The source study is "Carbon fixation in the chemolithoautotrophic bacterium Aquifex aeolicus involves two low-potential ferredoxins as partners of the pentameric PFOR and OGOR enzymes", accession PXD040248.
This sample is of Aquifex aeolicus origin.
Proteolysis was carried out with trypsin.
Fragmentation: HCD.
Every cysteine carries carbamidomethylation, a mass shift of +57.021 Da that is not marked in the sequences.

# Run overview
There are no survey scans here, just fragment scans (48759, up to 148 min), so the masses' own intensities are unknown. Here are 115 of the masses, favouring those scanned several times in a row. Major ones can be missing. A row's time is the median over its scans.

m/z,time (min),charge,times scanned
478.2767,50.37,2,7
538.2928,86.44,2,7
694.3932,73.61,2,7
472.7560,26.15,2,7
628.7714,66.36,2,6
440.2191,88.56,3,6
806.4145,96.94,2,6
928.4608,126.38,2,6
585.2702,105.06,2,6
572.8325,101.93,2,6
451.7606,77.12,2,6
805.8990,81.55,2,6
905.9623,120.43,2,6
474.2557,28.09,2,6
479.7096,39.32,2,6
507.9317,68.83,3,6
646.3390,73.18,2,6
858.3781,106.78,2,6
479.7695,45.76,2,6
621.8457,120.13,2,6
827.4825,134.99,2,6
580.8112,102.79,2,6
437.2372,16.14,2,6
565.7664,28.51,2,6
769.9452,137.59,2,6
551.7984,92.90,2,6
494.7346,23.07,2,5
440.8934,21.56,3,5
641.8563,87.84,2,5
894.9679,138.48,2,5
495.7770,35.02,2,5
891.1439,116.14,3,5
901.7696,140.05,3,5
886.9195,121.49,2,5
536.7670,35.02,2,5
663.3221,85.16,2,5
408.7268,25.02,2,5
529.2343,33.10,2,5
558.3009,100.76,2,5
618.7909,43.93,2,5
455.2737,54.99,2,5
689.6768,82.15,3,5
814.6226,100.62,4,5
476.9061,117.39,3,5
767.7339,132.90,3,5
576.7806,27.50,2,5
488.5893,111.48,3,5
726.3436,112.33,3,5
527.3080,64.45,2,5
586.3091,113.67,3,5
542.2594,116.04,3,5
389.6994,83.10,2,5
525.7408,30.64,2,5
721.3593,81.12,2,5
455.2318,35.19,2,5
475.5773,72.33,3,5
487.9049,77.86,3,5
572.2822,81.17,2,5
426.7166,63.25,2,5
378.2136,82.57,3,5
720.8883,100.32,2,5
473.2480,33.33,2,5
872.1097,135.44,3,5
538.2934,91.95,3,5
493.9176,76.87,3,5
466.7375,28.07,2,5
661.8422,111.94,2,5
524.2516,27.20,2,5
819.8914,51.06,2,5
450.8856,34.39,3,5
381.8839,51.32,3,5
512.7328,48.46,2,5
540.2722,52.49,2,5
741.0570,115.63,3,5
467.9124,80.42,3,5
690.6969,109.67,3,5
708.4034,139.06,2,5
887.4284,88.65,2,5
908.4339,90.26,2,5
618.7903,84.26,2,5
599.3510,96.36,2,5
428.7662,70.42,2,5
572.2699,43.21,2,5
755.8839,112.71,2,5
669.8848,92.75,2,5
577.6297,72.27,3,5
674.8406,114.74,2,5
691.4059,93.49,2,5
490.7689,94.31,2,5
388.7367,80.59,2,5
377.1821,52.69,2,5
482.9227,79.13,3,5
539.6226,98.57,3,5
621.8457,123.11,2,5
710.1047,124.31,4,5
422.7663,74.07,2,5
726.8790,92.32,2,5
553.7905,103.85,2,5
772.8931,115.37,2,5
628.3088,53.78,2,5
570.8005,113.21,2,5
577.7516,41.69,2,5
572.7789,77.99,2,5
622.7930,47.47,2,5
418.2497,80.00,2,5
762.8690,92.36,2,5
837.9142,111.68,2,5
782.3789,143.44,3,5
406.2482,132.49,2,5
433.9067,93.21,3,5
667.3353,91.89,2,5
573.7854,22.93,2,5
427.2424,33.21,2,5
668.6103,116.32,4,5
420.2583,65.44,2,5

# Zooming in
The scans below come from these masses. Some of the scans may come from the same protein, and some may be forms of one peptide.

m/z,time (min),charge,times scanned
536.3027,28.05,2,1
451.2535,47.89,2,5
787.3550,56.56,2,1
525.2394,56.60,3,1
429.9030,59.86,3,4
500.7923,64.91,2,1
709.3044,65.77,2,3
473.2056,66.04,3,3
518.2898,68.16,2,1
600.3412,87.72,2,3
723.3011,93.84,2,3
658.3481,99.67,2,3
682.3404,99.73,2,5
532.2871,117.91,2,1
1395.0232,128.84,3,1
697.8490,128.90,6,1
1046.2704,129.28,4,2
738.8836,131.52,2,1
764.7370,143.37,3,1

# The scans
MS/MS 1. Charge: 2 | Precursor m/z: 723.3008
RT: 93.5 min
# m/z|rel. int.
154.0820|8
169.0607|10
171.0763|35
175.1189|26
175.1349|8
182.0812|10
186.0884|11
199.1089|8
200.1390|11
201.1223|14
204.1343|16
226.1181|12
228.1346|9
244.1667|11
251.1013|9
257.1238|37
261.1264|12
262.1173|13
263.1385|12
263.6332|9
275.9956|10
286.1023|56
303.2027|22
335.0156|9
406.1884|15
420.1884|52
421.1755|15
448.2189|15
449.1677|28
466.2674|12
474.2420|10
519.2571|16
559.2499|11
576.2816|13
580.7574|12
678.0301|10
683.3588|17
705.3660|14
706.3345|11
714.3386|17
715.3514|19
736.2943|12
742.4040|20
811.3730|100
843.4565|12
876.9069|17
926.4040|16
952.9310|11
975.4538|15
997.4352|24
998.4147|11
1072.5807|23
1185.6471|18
Fragment annotation: 448.2189 -> y3, 811.3730 -> y6, 406.1884 -> y6^2+, 926.4040 -> y7, 997.4352 -> y8, 580.7574 -> y9^2+, 171.0763 -> b2, 286.1023 -> b3, 449.1677 -> b4, 559.2499 -> y4-H2O
ID: (fo)-AADYADPHEWDK
Estimated probability: 0.85

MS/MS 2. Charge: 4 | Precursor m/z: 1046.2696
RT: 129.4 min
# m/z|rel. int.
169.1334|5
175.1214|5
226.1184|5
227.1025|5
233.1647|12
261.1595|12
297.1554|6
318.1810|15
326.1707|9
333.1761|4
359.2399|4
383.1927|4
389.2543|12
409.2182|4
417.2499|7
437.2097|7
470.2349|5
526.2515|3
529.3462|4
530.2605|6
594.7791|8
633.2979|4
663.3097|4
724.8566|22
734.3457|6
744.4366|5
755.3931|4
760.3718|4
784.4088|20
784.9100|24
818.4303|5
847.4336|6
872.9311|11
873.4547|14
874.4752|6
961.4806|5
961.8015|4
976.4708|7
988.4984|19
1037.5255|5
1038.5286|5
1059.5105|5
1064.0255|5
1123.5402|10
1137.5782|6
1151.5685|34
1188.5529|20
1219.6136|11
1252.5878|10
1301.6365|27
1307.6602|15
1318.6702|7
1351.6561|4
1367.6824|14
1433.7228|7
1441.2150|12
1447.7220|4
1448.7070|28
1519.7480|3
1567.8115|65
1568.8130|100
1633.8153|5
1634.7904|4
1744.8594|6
Fragment annotation: 333.1761 -> y3, 470.2349 -> y4, 633.2979 -> y5, 734.3457 -> y6, 847.4336 -> y7, 976.4708 -> y8, 1123.5402 -> y9, 1252.5878 -> y10, 1351.6561 -> y11, 1448.7070 -> y12, 724.8566 -> y12^2+, 1519.7480 -> y13, 1744.8594 -> y16, 872.9311 -> y16^2+, 1064.0255 -> y20^2+, 1441.2150 -> y27^2+, 437.2097 -> b4, 663.3097 -> b6, 760.3718 -> b7, 1059.5105 -> b10, 530.2605 -> b10^2+, 1188.5529 -> b11, 594.7791 -> b11^2+, 1301.6365 -> b12, 1219.6136 -> b23^2+, 1367.6824 -> b27^2+, 409.2182 -> a4, 226.1184 -> PGA internal, 297.1554 -> PGAA internal, 326.1707 -> EPV internal, 383.1927 -> PGEV internal, 526.2515 -> PVEAE internal
ID: GELHPEPVEAELPEVAETKPGEVPGAAPVEFELTYHGEK
Estimated probability: 0.99

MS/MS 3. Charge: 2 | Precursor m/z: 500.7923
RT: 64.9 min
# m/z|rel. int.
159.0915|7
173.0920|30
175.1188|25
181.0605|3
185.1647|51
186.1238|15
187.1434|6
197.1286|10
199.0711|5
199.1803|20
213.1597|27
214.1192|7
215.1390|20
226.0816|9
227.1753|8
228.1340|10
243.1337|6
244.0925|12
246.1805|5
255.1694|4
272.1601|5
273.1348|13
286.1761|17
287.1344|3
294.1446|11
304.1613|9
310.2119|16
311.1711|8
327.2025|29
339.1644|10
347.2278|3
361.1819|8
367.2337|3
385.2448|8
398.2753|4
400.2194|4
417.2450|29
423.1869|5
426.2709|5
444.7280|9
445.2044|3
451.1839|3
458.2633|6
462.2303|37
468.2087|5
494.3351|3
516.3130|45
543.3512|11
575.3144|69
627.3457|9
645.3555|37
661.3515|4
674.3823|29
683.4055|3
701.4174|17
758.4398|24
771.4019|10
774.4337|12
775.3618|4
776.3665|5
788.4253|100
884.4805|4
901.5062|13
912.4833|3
Fragment annotation: 175.1188 -> y1, 304.1613 -> y2, 361.1819 -> y3, 462.2303 -> y4, 575.3144 -> y5, 674.3823 -> y6, 788.4253 -> y7, 901.5062 -> y8, 213.1597 -> b2, 327.2025 -> b3, 426.2709 -> b4, 287.1344 -> y2-NH3, 445.2044 -> y4-NH3, 771.4019 -> y7-NH3, 884.4805 -> y8-NH3, 185.1647 -> a2, 398.2753 -> a4, 186.1238 -> NV-CO internal, 187.1434 -> IT-CO internal, 197.1286 -> IT-H2O internal, 214.1192 -> NV internal, 215.1390 -> IT internal, 228.1340 -> LN internal, 272.1601 -> ITG internal
ID: VLNVITGER
Estimated probability: 0.99

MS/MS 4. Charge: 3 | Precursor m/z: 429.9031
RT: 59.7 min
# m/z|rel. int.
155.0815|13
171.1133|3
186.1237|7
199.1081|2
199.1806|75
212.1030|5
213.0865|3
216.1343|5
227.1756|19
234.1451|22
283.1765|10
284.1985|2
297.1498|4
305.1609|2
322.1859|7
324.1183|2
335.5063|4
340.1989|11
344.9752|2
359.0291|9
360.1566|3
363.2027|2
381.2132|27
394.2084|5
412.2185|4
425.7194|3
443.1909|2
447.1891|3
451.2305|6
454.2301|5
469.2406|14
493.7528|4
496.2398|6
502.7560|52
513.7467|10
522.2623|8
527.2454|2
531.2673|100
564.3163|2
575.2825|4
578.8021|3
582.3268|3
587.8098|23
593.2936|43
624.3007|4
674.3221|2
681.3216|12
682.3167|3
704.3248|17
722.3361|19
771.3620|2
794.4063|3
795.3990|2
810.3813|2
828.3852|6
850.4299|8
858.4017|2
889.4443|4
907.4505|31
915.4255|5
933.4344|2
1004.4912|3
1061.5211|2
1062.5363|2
Fragment annotation: 234.1451 -> y2, 381.2132 -> y3, 496.2398 -> y4, 593.2936 -> y5, 297.1498 -> y5^2+, 722.3361 -> y6, 850.4299 -> y7, 425.7194 -> y7^2+, 907.4505 -> y8, 454.2301 -> y8^2+, 502.7560 -> y9^2+, 335.5063 -> y9^3+, 1061.5211 -> y10, 531.2673 -> y10^2+, 587.8098 -> y11^2+, 227.1756 -> b2, 284.1985 -> b3, 216.1343 -> y2-H2O, 363.2027 -> y3-H2O, 575.2825 -> y5-H2O, 704.3248 -> y6-H2O, 889.4443 -> y8-H2O, 493.7528 -> y9-H2O^2+, 522.2623 -> y10-H2O^2+, 578.8021 -> y11-H2O^2+, 199.1806 -> a2, 155.0815 -> GP internal, 171.1133 -> LG internal, 186.1237 -> GK internal, 212.1030 -> GPG internal, 213.0865 -> PD internal, 283.1765 -> PGK internal, 340.1989 -> GPGK internal, 360.1566 -> PDF internal, 412.2185 -> PGKE internal, 447.1891 -> PDFS internal, 624.3007 -> PGKEPD internal
ID: ILGPGKEPDFSK
Estimated probability: 0.99

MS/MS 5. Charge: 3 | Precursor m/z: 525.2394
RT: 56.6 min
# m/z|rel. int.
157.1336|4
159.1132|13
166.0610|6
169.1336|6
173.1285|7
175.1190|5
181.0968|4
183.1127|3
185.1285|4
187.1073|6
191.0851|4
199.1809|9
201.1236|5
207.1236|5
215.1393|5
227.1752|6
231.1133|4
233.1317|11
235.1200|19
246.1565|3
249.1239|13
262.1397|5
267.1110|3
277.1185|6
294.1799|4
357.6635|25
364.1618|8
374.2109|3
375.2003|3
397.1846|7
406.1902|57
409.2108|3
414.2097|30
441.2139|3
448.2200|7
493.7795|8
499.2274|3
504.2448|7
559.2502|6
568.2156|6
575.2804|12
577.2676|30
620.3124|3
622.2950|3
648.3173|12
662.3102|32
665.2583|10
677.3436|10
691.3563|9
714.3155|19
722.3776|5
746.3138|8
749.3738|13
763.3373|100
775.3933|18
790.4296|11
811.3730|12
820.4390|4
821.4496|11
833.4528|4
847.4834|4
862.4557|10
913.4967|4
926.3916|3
Relative to scan 1, the neutral mass is about 128.11 Da heavier. Shared peaks include that scan's y3, y6, y6^2+ and y7. Moved by the same mass: scan 1's b3 to 414.2097 (b4 here), b4 to 577.2676 (b5 here).
Fragment annotation: 262.1397 -> y2, 448.2200 -> y3, 714.3155 -> y5, 357.6635 -> y5^2+, 811.3730 -> y6, 406.1902 -> y6^2+, 926.3916 -> y7, 414.2097 -> b4, 577.2676 -> b5, 763.3373 -> b7, 499.2274 -> b9^2+, 559.2502 -> y4-H2O, 397.1846 -> b4-NH3, 746.3138 -> b7-NH3, 207.1236 -> PH-CO internal, 235.1200 -> PH internal, 267.1110 -> HE internal, 364.1618 -> PHE internal, 568.2156 -> HEWD internal
ID: RAADYADPHEWDK
Estimated probability: 0.99

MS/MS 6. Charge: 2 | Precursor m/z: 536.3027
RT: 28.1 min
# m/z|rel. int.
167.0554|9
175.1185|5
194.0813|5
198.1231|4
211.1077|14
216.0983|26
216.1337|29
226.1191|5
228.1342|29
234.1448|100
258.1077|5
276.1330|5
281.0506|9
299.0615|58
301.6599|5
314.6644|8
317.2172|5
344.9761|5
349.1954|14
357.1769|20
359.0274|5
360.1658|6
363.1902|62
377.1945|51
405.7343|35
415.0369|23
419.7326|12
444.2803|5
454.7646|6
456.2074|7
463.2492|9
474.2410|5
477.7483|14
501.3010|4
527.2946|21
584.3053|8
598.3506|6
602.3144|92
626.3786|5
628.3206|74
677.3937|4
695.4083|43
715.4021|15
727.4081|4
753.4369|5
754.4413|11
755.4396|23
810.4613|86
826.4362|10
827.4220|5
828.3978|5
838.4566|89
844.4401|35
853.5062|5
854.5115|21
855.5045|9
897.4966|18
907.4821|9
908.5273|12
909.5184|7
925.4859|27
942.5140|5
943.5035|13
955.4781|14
Fragment annotation: 234.1448 -> y2, 444.2803 -> y4, 501.3010 -> y5, 598.3506 -> y6, 695.4083 -> y7, 908.5273 -> y9, 454.7646 -> y9^2+, 377.1945 -> b3, 474.2410 -> b4, 628.3206 -> b6, 314.6644 -> b6^2+, 363.1902 -> b7^2+, 838.4566 -> b8, 419.7326 -> b8^2+, 925.4859 -> b9, 463.2492 -> b9^2+, 216.1337 -> y2-H2O, 677.3937 -> y7-H2O, 360.1658 -> b3-NH3, 907.4821 -> b9-H2O, 349.1954 -> a3, 810.4613 -> a8, 897.4966 -> a9, 527.2946 -> prec-H2O^2+
ID: YGRPPGPISK
Estimated probability: 0.99
Likely co-fragmented peptide: VQEIPQTEK (2+), giving 228.1342 -> b2, 357.1769 -> b3, 602.3144 -> y5, 715.4021 -> y6, 844.4401 -> y7

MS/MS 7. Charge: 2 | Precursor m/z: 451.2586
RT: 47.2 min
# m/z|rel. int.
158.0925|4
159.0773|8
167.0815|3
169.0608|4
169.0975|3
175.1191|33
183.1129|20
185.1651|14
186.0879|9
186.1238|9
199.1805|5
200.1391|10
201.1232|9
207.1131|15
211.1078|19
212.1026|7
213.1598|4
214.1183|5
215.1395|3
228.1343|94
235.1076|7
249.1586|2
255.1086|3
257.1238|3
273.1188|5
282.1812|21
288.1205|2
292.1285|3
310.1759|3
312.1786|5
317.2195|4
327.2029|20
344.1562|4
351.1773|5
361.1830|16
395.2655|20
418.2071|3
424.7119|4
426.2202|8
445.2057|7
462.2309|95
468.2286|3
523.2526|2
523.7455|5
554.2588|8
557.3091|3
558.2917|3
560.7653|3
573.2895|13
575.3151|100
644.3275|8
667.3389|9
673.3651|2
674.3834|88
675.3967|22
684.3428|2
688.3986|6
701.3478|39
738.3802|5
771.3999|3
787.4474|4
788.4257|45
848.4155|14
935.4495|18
Compared with scan 3, this peptide measures about 99.07 Da lighter. The peaks in common include scan 3's y1, y3, y4, y5, y6 and y7. Moved by the same mass: scan 3's b3 to 228.1343 (b2 here), b4 to 327.2029 (b3 here).
Fragment annotation: 175.1191 -> y1, 361.1830 -> y3, 462.2309 -> y4, 575.3151 -> y5, 674.3834 -> y6, 788.4257 -> y7, 228.1343 -> b2, 327.2029 -> b3, 158.0925 -> y1-NH3, 344.1562 -> y3-NH3, 445.2057 -> y4-NH3, 557.3091 -> y5-H2O, 558.2917 -> y5-NH3, 771.3999 -> y7-NH3, 211.1078 -> b2-NH3, 310.1759 -> b3-NH3, 200.1391 -> a2, 159.0773 -> TG internal, 185.1651 -> VI-CO internal, 186.1238 -> NV-CO internal, 213.1598 -> VI internal, 214.1183 -> NV internal, 215.1395 -> IT internal, 288.1205 -> TGE internal
ID: LNVITGER
Estimated probability: 0.99

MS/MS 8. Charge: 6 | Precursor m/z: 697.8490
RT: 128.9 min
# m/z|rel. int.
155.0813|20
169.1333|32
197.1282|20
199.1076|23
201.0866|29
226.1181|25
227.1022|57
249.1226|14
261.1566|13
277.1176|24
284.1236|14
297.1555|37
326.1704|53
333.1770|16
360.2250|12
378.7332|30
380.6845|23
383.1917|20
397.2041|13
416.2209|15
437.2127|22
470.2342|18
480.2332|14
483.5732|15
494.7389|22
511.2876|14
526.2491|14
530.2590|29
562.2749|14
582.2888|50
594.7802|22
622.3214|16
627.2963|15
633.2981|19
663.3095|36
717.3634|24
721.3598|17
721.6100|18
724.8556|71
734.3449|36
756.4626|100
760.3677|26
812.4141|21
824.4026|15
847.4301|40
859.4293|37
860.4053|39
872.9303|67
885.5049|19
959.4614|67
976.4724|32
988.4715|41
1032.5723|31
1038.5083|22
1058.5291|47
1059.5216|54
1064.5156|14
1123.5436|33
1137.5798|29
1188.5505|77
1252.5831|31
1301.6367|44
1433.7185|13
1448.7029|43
Same neutral mass as scan 2, at another charge. Shared peaks include scan 2's y6, y7, y8, y9, y10, y12, y12^2+ and y16^2+.
Fragment annotation: 333.1770 -> y3, 470.2342 -> y4, 633.2981 -> y5, 734.3449 -> y6, 847.4301 -> y7, 976.4724 -> y8, 1123.5436 -> y9, 562.2749 -> y9^2+, 1252.5831 -> y10, 1448.7029 -> y12, 724.8556 -> y12^2+, 483.5732 -> y12^3+, 824.4026 -> y15^2+, 872.9303 -> y16^2+, 582.2888 -> y16^3+, 437.2127 -> b4, 663.3095 -> b6, 760.3677 -> b7, 380.6845 -> b7^2+, 859.4293 -> b8, 988.4715 -> b9, 494.7389 -> b9^2+, 530.2590 -> b10^2+, 1188.5505 -> b11, 594.7802 -> b11^2+, 1301.6367 -> b12, 155.0813 -> PG internal, 169.1333 -> PV-CO internal, 197.1282 -> PV internal, 199.1076 -> PE-CO internal, 201.0866 -> EA internal, 226.1181 -> PGA internal, 227.1022 -> PE internal, 249.1226 -> EF-CO internal, 277.1176 -> EF internal, 284.1236 -> PGE internal, 297.1555 -> PGAA internal, 326.1704 -> EPV internal, 383.1917 -> PGEV internal, 526.2491 -> PVEAE internal, 627.2963 -> PEVAET internal
ID: GELHPEPVEAELPEVAETKPGEVPGAAPVEFELTYHGEK
Estimated probability: 0.99

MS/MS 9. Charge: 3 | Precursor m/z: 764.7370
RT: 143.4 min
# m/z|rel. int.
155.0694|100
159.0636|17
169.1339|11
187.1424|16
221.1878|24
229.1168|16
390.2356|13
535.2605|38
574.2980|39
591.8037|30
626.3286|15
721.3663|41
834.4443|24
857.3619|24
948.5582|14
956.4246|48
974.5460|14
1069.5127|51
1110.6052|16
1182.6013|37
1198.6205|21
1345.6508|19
Fragment annotation: 574.2980 -> y5, 721.3663 -> y6, 834.4443 -> y7, 1110.6052 -> y9, 857.3619 -> b7, 956.4246 -> b8, 1069.5127 -> b9, 535.2605 -> b9^2+, 1182.6013 -> b10, 591.8037 -> b10^2+, 1345.6508 -> b11, 229.1168 -> EV internal, 390.2356 -> LLY internal
ID: REPTDEEVLLYILFPMQAK
Estimated probability: 0.90

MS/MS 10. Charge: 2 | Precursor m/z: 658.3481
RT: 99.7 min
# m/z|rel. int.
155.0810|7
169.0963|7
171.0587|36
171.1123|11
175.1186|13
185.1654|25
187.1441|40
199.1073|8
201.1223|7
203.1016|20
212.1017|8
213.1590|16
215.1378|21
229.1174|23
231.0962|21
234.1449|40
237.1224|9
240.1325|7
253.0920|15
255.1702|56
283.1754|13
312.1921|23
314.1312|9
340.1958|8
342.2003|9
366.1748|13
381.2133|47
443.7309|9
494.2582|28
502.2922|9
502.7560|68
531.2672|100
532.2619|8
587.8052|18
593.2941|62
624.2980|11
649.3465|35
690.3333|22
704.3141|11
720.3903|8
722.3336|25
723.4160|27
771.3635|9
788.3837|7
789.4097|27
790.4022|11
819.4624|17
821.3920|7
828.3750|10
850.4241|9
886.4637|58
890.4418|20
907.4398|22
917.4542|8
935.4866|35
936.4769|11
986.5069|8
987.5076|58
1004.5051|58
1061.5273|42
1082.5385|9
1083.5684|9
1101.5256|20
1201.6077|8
Compared with scan 4, this peptide measures about 27.99 Da heavier. Recurring here: scan 4's y3, y5, y6, y7, y9^2+, y10, y10^2+ and y11^2+. Moved by the same mass: scan 4's b2 to 255.1702, b3 to 312.1921.
Fragment annotation: 234.1449 -> y2, 381.2133 -> y3, 593.2941 -> y5, 722.3336 -> y6, 850.4241 -> y7, 1004.5051 -> y9, 502.7560 -> y9^2+, 1061.5273 -> y10, 531.2672 -> y10^2+, 587.8052 -> y11^2+, 255.1702 -> b2, 312.1921 -> b3, 935.4866 -> b9, 649.3465 -> prec-H2O^2+, 155.0810 -> GP internal, 171.1123 -> LG internal, 212.1017 -> GPG internal, 283.1754 -> PGK internal, 340.1958 -> GPGK internal, 624.2980 -> PGKEPD internal
ID: (fo)-ILGPGKEPDFSK
Estimated probability: 0.85

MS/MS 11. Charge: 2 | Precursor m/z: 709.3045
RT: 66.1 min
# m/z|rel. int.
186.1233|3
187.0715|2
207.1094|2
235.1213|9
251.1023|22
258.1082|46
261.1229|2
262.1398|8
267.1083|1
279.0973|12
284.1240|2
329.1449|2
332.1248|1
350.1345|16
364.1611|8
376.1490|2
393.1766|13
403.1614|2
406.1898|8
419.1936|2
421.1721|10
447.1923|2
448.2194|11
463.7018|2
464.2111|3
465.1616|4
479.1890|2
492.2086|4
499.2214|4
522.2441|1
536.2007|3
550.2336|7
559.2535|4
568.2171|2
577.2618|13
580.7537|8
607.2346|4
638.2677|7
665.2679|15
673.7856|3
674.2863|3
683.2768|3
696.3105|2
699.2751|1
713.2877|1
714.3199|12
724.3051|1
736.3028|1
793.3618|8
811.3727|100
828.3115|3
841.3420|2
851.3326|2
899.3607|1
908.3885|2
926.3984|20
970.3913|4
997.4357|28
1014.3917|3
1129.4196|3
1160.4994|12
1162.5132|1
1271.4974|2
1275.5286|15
Relative to scan 1, the neutral mass is about 27.99 Da lighter. Recurring here: scan 1's y3, y6, y6^2+, y7, y8 and y9^2+. Shifted by that mass: that scan's b3 to 258.1082, b4 to 421.1721.
Fragment annotation: 262.1398 -> y2, 448.2194 -> y3, 577.2618 -> y4, 714.3199 -> y5, 811.3727 -> y6, 406.1898 -> y6^2+, 926.3984 -> y7, 463.7018 -> y7^2+, 997.4357 -> y8, 499.2214 -> y8^2+, 1160.4994 -> y9, 580.7537 -> y9^2+, 1275.5286 -> y10, 638.2677 -> y10^2+, 673.7856 -> y11^2+, 258.1082 -> b3, 421.1721 -> b4, 492.2086 -> b5, 607.2346 -> b6, 841.3420 -> b8, 970.3913 -> b9, 1271.4974 -> b11, 559.2535 -> y4-H2O, 696.3105 -> y5-H2O, 793.3618 -> y6-H2O, 908.3885 -> y7-H2O, 665.2679 -> y11-NH3^2+, 403.1614 -> b4-H2O, 393.1766 -> a4, 464.2111 -> a5, 187.0715 -> AD internal, 251.1023 -> DY-CO internal, 267.1083 -> HE internal, 279.0973 -> DY internal, 284.1240 -> ADP internal, 350.1345 -> ADY internal, 364.1611 -> PHE internal, 465.1616 -> DYAD internal, 479.1890 -> DPHE internal, 568.2171 -> HEWD internal, 674.2863 -> y11^2+ 13C
ID: AADYADPHEWDK
Estimated probability: 0.99

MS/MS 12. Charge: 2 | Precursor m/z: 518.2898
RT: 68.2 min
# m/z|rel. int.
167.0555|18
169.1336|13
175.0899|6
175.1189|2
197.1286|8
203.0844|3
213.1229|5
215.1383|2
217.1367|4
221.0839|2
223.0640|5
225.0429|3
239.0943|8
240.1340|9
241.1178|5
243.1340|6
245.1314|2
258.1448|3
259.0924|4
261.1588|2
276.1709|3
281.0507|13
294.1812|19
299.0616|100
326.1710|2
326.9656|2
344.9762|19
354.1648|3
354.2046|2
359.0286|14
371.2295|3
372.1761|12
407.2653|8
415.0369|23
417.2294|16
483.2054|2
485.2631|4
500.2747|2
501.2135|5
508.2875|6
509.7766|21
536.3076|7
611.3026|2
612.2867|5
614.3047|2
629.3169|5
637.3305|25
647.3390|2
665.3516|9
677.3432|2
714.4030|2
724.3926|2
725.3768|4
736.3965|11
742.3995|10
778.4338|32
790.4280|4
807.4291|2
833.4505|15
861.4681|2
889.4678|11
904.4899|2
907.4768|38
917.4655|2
Fragment annotation: 294.1812 -> y2, 407.2653 -> y3, 536.3076 -> y4, 665.3516 -> y5, 778.4338 -> y6, 907.4768 -> y7, 258.1448 -> b2, 371.2295 -> b3, 500.2747 -> b4, 629.3169 -> b5, 742.3995 -> b6, 889.4678 -> b7, 276.1709 -> y2-H2O, 647.3390 -> y5-H2O, 240.1340 -> b2-H2O, 241.1178 -> b2-NH3, 354.2046 -> b3-NH3, 611.3026 -> b5-H2O, 612.2867 -> b5-NH3, 724.3926 -> b6-H2O, 725.3768 -> b6-NH3, 714.4030 -> a6, 861.4681 -> a7, 509.7766 -> prec-NH3^2+, 354.1648 -> ELE-H2O internal, 372.1761 -> ELE internal, 485.2631 -> LEEL internal
ID: KELEELFK
Estimated probability: 0.99

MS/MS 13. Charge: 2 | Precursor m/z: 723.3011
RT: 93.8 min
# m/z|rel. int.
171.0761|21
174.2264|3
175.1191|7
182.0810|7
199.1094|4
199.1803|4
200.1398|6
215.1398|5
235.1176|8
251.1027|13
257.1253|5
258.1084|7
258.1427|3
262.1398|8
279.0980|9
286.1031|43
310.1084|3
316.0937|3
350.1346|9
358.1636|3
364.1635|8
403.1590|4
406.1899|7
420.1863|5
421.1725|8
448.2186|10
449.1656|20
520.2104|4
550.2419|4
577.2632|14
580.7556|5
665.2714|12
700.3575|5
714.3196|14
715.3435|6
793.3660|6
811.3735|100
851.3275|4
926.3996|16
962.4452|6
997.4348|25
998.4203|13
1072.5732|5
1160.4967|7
Same precursor as scan 1 and at about the same time. Recurring here: that scan's b3, b4, y3, y6, y6^2+, y7, y8 and y9^2+.
Fragment annotation: 262.1398 -> y2, 448.2186 -> y3, 577.2632 -> y4, 714.3196 -> y5, 811.3735 -> y6, 406.1899 -> y6^2+, 926.3996 -> y7, 997.4348 -> y8, 1160.4967 -> y9, 580.7556 -> y9^2+, 171.0761 -> b2, 286.1031 -> b3, 449.1656 -> b4, 793.3660 -> y6-H2O, 665.2714 -> y11-NH3^2+, 851.3275 -> b8-H2O, 258.1084 -> a3, 421.1725 -> a4, 235.1176 -> PH internal, 251.1027 -> DY-CO internal, 279.0980 -> DY internal, 350.1346 -> ADY internal, 364.1635 -> PHE internal, 550.2419 -> PHEW internal
ID: (fo)-AADYADPHEWDK
Estimated probability: 0.90

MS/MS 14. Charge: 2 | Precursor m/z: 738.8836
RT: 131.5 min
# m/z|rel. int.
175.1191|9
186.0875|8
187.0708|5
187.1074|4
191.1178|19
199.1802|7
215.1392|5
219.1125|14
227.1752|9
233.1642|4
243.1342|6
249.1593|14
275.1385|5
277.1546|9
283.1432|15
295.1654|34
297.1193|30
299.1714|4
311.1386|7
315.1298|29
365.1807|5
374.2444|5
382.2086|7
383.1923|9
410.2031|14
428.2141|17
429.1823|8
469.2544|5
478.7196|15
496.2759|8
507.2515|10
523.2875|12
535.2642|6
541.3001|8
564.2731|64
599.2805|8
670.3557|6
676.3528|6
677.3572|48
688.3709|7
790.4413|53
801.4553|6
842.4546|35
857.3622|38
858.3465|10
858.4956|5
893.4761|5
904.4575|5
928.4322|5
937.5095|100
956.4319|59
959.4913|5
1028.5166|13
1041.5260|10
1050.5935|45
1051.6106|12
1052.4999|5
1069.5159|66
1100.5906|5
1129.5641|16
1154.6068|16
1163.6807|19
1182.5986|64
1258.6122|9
Against scan 9, this peptide measures about 815.44 Da lighter. The peaks in common include scan 9's b7, b8, b9, b9^2+ and b10. Shifted by that mass: scan 9's y9 to 295.1654 (y2 here).
Fragment annotation: 295.1654 -> y2, 599.2805 -> b5, 857.3622 -> b7, 429.1823 -> b7^2+, 956.4319 -> b8, 478.7196 -> b8^2+, 1069.5159 -> b9, 535.2642 -> b9^2+, 1182.5986 -> b10, 277.1546 -> y2-H2O, 928.4322 -> a8, 1041.5260 -> a9, 1154.6068 -> a10
ID: REPTDEEVLLYI
Estimated probability: 0.70

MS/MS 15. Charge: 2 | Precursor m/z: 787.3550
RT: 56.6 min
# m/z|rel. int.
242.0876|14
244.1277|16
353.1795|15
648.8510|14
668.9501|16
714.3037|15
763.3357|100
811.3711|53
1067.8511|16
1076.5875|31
Fragment annotation: 811.3711 -> y6, 763.3357 -> b7, 714.3037 -> b12^2+, 244.1277 -> y2-H2O
ID: RAADYADPHEWDK
Estimated probability: 0.60

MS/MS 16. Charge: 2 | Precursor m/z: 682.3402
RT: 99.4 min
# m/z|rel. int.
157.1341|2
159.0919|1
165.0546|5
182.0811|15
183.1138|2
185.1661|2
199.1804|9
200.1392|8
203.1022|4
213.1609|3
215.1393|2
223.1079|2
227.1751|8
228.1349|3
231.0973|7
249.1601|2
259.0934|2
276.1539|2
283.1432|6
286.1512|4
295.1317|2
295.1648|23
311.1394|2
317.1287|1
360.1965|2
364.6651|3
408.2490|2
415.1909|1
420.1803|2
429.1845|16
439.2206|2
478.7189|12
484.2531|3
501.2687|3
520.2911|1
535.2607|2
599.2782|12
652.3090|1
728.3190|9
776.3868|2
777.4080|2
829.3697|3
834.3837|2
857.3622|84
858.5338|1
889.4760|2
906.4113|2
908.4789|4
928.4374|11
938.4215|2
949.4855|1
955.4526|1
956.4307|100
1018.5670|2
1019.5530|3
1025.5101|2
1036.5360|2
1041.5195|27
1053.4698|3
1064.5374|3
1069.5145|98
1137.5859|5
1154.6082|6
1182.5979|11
Compared with scan 9, this peptide measures about 928.52 Da lighter. The peaks in common include scan 9's b7, b8, b9, b9^2+ and b10. Moved by the same mass: scan 9's y9 to 182.0811 (y1 here).
Fragment annotation: 182.0811 -> y1, 295.1648 -> y2, 408.2490 -> y3, 286.1512 -> b2, 484.2531 -> b4, 599.2782 -> b5, 728.3190 -> b6, 364.6651 -> b6^2+, 857.3622 -> b7, 429.1845 -> b7^2+, 956.4307 -> b8, 478.7189 -> b8^2+, 1069.5145 -> b9, 535.2607 -> b9^2+, 1182.5979 -> b10, 420.1803 -> b7-H2O^2+, 938.4215 -> b8-H2O, 829.3697 -> a7, 928.4374 -> a8, 1041.5195 -> a9, 1154.6082 -> a10, 185.1661 -> VL-CO internal, 199.1804 -> LL-CO internal, 213.1609 -> VL internal, 227.1751 -> LL internal, 231.0973 -> EE-CO internal, 259.0934 -> EE internal
ID: REPTDEEVLLY
Estimated probability: 0.99

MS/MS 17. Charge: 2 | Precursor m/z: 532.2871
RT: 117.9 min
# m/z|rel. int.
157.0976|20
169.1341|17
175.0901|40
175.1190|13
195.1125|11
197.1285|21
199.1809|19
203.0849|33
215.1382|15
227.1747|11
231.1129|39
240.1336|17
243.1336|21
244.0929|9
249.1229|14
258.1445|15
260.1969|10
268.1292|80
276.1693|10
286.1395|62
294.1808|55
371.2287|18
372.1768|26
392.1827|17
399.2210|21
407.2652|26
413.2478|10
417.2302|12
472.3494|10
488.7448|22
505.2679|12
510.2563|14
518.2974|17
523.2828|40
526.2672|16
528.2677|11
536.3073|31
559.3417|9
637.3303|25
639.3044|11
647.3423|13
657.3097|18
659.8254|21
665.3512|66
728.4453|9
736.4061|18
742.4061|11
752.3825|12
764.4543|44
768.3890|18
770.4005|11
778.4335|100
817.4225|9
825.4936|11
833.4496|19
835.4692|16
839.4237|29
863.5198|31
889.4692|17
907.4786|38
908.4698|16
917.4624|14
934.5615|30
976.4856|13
Against scan 12, this peptide measures about 27.99 Da heavier. Recurring here: scan 12's y2, y3, y4, y5, y6 and y7. Moved by the same mass: scan 12's b2 to 286.1395, b3 to 399.2210, b4 to 528.2677, b5 to 657.3097, b6 to 770.4005.
Fragment annotation: 294.1808 -> y2, 407.2652 -> y3, 536.3073 -> y4, 665.3512 -> y5, 778.4335 -> y6, 907.4786 -> y7, 157.0976 -> b1, 286.1395 -> b2, 399.2210 -> b3, 528.2677 -> b4, 657.3097 -> b5, 770.4005 -> b6, 917.4624 -> b7, 276.1693 -> y2-H2O, 518.2974 -> y4-H2O, 647.3423 -> y5-H2O, 889.4692 -> y7-H2O, 268.1292 -> b2-H2O, 510.2563 -> b4-H2O, 639.3044 -> b5-H2O, 752.3825 -> b6-H2O, 258.1445 -> a2, 371.2287 -> a3, 523.2828 -> prec-H2O^2+, 215.1382 -> EL-CO internal, 243.1336 -> EL internal, 372.1768 -> ELE internal
ID: (fo)-KELEELFK
Estimated probability: 0.90

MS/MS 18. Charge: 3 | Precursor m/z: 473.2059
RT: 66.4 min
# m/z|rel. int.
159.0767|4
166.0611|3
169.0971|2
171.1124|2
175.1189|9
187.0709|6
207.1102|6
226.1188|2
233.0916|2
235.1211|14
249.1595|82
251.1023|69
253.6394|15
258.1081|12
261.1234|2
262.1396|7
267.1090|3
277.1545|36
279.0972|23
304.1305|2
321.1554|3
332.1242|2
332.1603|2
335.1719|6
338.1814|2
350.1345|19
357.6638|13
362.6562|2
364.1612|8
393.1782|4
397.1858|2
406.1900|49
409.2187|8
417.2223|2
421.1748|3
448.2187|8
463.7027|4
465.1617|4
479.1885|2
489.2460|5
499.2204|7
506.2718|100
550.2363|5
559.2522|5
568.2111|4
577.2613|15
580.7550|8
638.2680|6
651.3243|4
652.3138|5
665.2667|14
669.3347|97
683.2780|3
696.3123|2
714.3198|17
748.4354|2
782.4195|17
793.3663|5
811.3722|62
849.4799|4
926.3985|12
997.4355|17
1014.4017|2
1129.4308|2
Same neutral mass as scan 11, in a different charge state and at about the same time. The peaks in common include that scan's y6, y6^2+, y7, y7^2+, y8, y8^2+, y9^2+ and y10^2+.
Fragment annotation: 262.1396 -> y2, 448.2187 -> y3, 577.2613 -> y4, 714.3198 -> y5, 357.6638 -> y5^2+, 811.3722 -> y6, 406.1900 -> y6^2+, 926.3985 -> y7, 463.7027 -> y7^2+, 997.4355 -> y8, 499.2204 -> y8^2+, 580.7550 -> y9^2+, 638.2680 -> y10^2+, 258.1081 -> b3, 421.1748 -> b4, 559.2522 -> y4-H2O, 696.3123 -> y5-H2O, 793.3663 -> y6-H2O, 397.1858 -> y6-H2O^2+, 665.2667 -> y11-NH3^2+, 393.1782 -> a4, 350.1345 -> ADY internal, 364.1612 -> PHE internal, 465.1617 -> DYAD internal, 479.1885 -> DPHE internal, 550.2363 -> PHEW internal, 568.2111 -> HEWD internal
ID: AADYADPHEWDK
Estimated probability: 0.99
Likely co-fragmented peptide: YLYPAYR (2+), giving 175.1189 -> y1, 277.1545 -> b2, 338.1814 -> y2, 409.2187 -> y3, 506.2718 -> y4, 669.3347 -> y5, 782.4195 -> y6

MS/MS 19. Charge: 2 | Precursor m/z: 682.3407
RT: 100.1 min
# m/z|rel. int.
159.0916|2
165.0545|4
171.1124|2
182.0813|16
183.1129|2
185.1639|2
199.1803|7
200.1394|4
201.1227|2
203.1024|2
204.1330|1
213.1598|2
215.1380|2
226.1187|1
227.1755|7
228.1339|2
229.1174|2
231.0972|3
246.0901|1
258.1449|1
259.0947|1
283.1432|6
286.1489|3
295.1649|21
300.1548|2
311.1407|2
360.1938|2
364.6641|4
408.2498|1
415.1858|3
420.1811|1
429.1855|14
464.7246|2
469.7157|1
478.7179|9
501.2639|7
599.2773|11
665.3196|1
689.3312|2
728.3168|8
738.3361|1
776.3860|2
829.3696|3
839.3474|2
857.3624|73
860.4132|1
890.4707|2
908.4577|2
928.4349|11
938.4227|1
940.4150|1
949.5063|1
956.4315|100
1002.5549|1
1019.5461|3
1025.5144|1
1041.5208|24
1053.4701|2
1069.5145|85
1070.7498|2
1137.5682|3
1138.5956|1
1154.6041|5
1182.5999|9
Same precursor as scan 16. The peaks in common include scan 16's b7^2+, b8, b8^2+, b9, b10, y1, y2 and y3.
Fragment annotation: 182.0813 -> y1, 295.1649 -> y2, 408.2498 -> y3, 286.1489 -> b2, 599.2773 -> b5, 728.3168 -> b6, 364.6641 -> b6^2+, 857.3624 -> b7, 429.1855 -> b7^2+, 956.4315 -> b8, 478.7179 -> b8^2+, 1069.5145 -> b9, 1182.5999 -> b10, 839.3474 -> b7-H2O, 420.1811 -> b7-H2O^2+, 938.4227 -> b8-H2O, 469.7157 -> b8-H2O^2+, 829.3696 -> a7, 928.4349 -> a8, 1041.5208 -> a9, 1154.6041 -> a10, 185.1639 -> VL-CO internal, 199.1803 -> LL-CO internal, 201.1227 -> EV-CO internal, 213.1598 -> VL internal, 227.1755 -> LL internal, 229.1174 -> EV internal, 231.0972 -> EE-CO internal, 259.0947 -> EE internal
ID: REPTDEEVLLY
Estimated probability: 0.99

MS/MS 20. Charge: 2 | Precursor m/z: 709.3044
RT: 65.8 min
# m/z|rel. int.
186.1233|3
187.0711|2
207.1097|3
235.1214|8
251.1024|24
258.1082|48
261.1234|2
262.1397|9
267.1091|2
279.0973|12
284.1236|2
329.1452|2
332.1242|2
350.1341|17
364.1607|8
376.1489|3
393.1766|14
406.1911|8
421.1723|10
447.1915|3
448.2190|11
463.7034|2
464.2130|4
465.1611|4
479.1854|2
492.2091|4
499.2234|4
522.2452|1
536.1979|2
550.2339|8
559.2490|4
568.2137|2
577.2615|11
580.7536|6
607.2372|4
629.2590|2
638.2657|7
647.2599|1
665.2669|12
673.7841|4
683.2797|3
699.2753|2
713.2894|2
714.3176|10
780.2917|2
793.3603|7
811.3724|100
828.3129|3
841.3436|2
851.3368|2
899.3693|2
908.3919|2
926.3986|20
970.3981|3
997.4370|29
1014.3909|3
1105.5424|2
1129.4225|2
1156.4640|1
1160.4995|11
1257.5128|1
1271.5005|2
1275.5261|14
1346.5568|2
Same precursor as scan 11 and at about the same time. The peaks in common include scan 11's y7^2+, y8, y8^2+, y9, y9^2+, y10, y10^2+ and y11^2+.
Fragment annotation: 262.1397 -> y2, 448.2190 -> y3, 577.2615 -> y4, 714.3176 -> y5, 811.3724 -> y6, 406.1911 -> y6^2+, 926.3986 -> y7, 463.7034 -> y7^2+, 997.4370 -> y8, 499.2234 -> y8^2+, 1160.4995 -> y9, 580.7536 -> y9^2+, 1275.5261 -> y10, 638.2657 -> y10^2+, 1346.5568 -> y11, 673.7841 -> y11^2+, 258.1082 -> b3, 421.1723 -> b4, 492.2091 -> b5, 607.2372 -> b6, 841.3436 -> b8, 970.3981 -> b9, 1156.4640 -> b10, 1271.5005 -> b11, 559.2490 -> y4-H2O, 793.3603 -> y6-H2O, 908.3919 -> y7-H2O, 1257.5128 -> y10-H2O, 629.2590 -> y10-H2O^2+, 665.2669 -> y11-NH3^2+, 393.1766 -> a4, 464.2130 -> a5, 187.0711 -> AD internal, 251.1024 -> DY-CO internal, 267.1091 -> HE internal, 279.0973 -> DY internal, 284.1236 -> ADP internal, 350.1341 -> ADY internal, 364.1607 -> PHE internal, 465.1611 -> DYAD internal, 479.1854 -> DPHE internal, 568.2137 -> HEWD internal
ID: AADYADPHEWDK
Estimated probability: 0.99

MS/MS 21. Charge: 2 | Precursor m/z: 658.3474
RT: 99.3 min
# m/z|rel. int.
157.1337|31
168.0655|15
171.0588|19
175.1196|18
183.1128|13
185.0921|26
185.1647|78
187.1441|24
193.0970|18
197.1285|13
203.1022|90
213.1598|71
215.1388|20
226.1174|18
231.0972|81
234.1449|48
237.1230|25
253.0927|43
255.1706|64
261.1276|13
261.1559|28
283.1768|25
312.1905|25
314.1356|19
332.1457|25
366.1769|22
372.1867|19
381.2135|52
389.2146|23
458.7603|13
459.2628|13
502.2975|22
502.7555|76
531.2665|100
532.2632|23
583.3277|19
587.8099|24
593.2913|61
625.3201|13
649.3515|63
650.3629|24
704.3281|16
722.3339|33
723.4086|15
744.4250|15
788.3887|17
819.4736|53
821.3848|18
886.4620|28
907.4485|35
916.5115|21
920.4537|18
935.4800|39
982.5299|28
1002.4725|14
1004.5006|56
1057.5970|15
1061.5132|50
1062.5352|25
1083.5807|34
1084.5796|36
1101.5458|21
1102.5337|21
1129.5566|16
Same precursor as scan 10 and at about the same time. Recurring here: that scan's y3, y5, y6, y9, y9^2+, y10, y10^2+ and y11^2+.
Fragment annotation: 234.1449 -> y2, 381.2135 -> y3, 593.2913 -> y5, 722.3339 -> y6, 907.4485 -> y8, 1004.5006 -> y9, 502.7555 -> y9^2+, 1061.5132 -> y10, 531.2665 -> y10^2+, 587.8099 -> y11^2+, 255.1706 -> b2, 312.1905 -> b3, 723.4086 -> b7, 935.4800 -> b9, 704.3281 -> y6-H2O, 649.3515 -> prec-H2O^2+, 283.1768 -> PGK internal
ID: (fo)-ILGPGKEPDFSK
Estimated probability: 0.85

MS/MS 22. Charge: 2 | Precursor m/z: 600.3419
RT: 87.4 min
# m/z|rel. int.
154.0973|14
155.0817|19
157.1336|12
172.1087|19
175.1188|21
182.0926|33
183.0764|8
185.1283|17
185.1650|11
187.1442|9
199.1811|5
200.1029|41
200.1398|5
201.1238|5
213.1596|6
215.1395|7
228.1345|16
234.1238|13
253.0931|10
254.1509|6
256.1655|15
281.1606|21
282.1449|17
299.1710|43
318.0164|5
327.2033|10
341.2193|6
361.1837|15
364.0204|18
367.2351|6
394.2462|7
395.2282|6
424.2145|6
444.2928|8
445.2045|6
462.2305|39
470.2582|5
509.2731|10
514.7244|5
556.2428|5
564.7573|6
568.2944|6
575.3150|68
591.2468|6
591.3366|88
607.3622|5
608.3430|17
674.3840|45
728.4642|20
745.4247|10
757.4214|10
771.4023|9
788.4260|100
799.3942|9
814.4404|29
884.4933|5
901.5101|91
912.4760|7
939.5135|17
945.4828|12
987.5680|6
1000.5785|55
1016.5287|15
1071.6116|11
Compared with scan 3, this peptide measures about 199.10 Da heavier. Shared peaks include scan 3's y1, y3, y4, y5, y6, y7 and y8.
Fragment annotation: 175.1188 -> y1, 361.1837 -> y3, 462.2305 -> y4, 575.3150 -> y5, 674.3840 -> y6, 788.4260 -> y7, 901.5101 -> y8, 1000.5785 -> y9, 1071.6116 -> y10, 200.1029 -> b2, 299.1710 -> b3, 445.2045 -> y4-NH3, 771.4023 -> y7-NH3, 182.0926 -> b2-H2O, 183.0764 -> b2-NH3, 281.1606 -> b3-H2O, 282.1449 -> b3-NH3, 394.2462 -> b4-H2O, 395.2282 -> b4-NH3, 509.2731 -> b5-NH3, 607.3622 -> b6-H2O, 608.3430 -> b6-NH3, 172.1087 -> a2, 591.3366 -> prec-H2O^2+, 185.1650 -> VL-CO internal, 187.1442 -> IT-CO internal, 200.1398 -> LN-CO internal, 213.1596 -> VL internal, 215.1395 -> IT internal, 228.1345 -> LN internal, 327.2033 -> VLN internal
ID: QAVLNVITGER
Estimated probability: 0.99

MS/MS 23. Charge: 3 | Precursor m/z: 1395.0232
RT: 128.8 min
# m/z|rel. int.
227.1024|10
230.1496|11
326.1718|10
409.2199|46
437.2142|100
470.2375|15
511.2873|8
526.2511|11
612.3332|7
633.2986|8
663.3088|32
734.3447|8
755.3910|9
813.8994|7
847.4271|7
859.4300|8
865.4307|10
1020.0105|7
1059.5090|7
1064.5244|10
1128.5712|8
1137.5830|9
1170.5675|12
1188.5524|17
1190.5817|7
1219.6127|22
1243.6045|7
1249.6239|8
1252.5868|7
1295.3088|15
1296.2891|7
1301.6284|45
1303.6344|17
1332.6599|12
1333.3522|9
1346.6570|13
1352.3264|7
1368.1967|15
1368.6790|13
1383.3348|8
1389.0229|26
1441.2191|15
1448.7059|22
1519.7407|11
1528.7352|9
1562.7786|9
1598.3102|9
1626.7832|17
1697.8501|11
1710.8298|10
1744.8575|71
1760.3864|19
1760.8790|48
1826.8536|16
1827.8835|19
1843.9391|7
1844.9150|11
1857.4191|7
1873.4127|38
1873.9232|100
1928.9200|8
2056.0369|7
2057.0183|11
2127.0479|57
Fragment annotation: 470.2375 -> y4, 633.2986 -> y5, 734.3447 -> y6, 847.4271 -> y7, 1252.5868 -> y10, 1448.7059 -> y12, 1519.7407 -> y13, 1744.8575 -> y16, 1843.9391 -> y17, 2127.0479 -> y20, 1441.2191 -> y27^2+, 1760.3864 -> y33^2+, 1873.4127 -> y35^2+, 1332.6599 -> y37^3+, 437.2142 -> b4, 663.3088 -> b6, 859.4300 -> b8, 1059.5090 -> b10, 1188.5524 -> b11, 1301.6284 -> b12, 1626.7832 -> b15, 813.8994 -> b15^2+, 1697.8501 -> b16, 1826.8536 -> b17, 2056.0369 -> b19, 1219.6127 -> b23^2+, 1020.0105 -> b19-NH3^2+, 409.2199 -> a4, 1389.0229 -> prec-NH3^3+, 227.1024 -> PE internal, 230.1496 -> TK internal, 326.1718 -> EPV internal, 526.2511 -> PVEAE internal, 1760.8790 -> y33^2+ 13C, 1873.9232 -> y35^2+ 13C
ID: GELHPEPVEAELPEVAETKPGEVPGAAPVEFELTYHGEK via the M+1 peak
Estimated probability: 0.99

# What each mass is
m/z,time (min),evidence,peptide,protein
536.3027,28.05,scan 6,YGRPPGPISK,pycA
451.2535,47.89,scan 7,LNVITGER,pycA
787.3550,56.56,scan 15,RAADYADPHEWDK (uncertain),"pycA, if the peptide is right"
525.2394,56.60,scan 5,RAADYADPHEWDK,pycA
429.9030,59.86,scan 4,ILGPGKEPDFSK,pycA
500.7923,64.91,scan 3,VLNVITGER,pycA
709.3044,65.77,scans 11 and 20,AADYADPHEWDK,pycA
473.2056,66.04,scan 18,AADYADPHEWDK,pycA
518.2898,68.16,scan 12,KELEELFK,pycA
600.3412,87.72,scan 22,QAVLNVITGER,pycA
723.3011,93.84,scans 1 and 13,(fo)-AADYADPHEWDK,pycA
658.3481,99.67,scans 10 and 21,(fo)-ILGPGKEPDFSK,pycA
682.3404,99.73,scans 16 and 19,REPTDEEVLLY,pycA
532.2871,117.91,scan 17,(fo)-KELEELFK,pycA
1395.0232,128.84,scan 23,GELHPEPVEAELPEVAETKPGEVPGAAPVEFELTYHGEK via the M+1 peak,pycA
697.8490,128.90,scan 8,GELHPEPVEAELPEVAETKPGEVPGAAPVEFELTYHGEK,pycA
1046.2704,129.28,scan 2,GELHPEPVEAELPEVAETKPGEVPGAAPVEFELTYHGEK,pycA
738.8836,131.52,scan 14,REPTDEEVLLYI (uncertain),"pycA, if the peptide is right"
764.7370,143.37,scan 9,REPTDEEVLLYILFPMQAK,pycA

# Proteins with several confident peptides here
- Scans 1, 2, 3, 4, 5, 6, 7, 8, 9, 10, 11, 12, 13, 16, 17, 18, 19, 20, 21, 22 and 23: 11 peptides of Pyruvate carboxylase c-terminal domain (pycA, O67484). These scans cover residues 372-382, 398-407, 413-437, 440-466 and 475-513 of its 655 residues. Scans 14 and 15 may belong here too.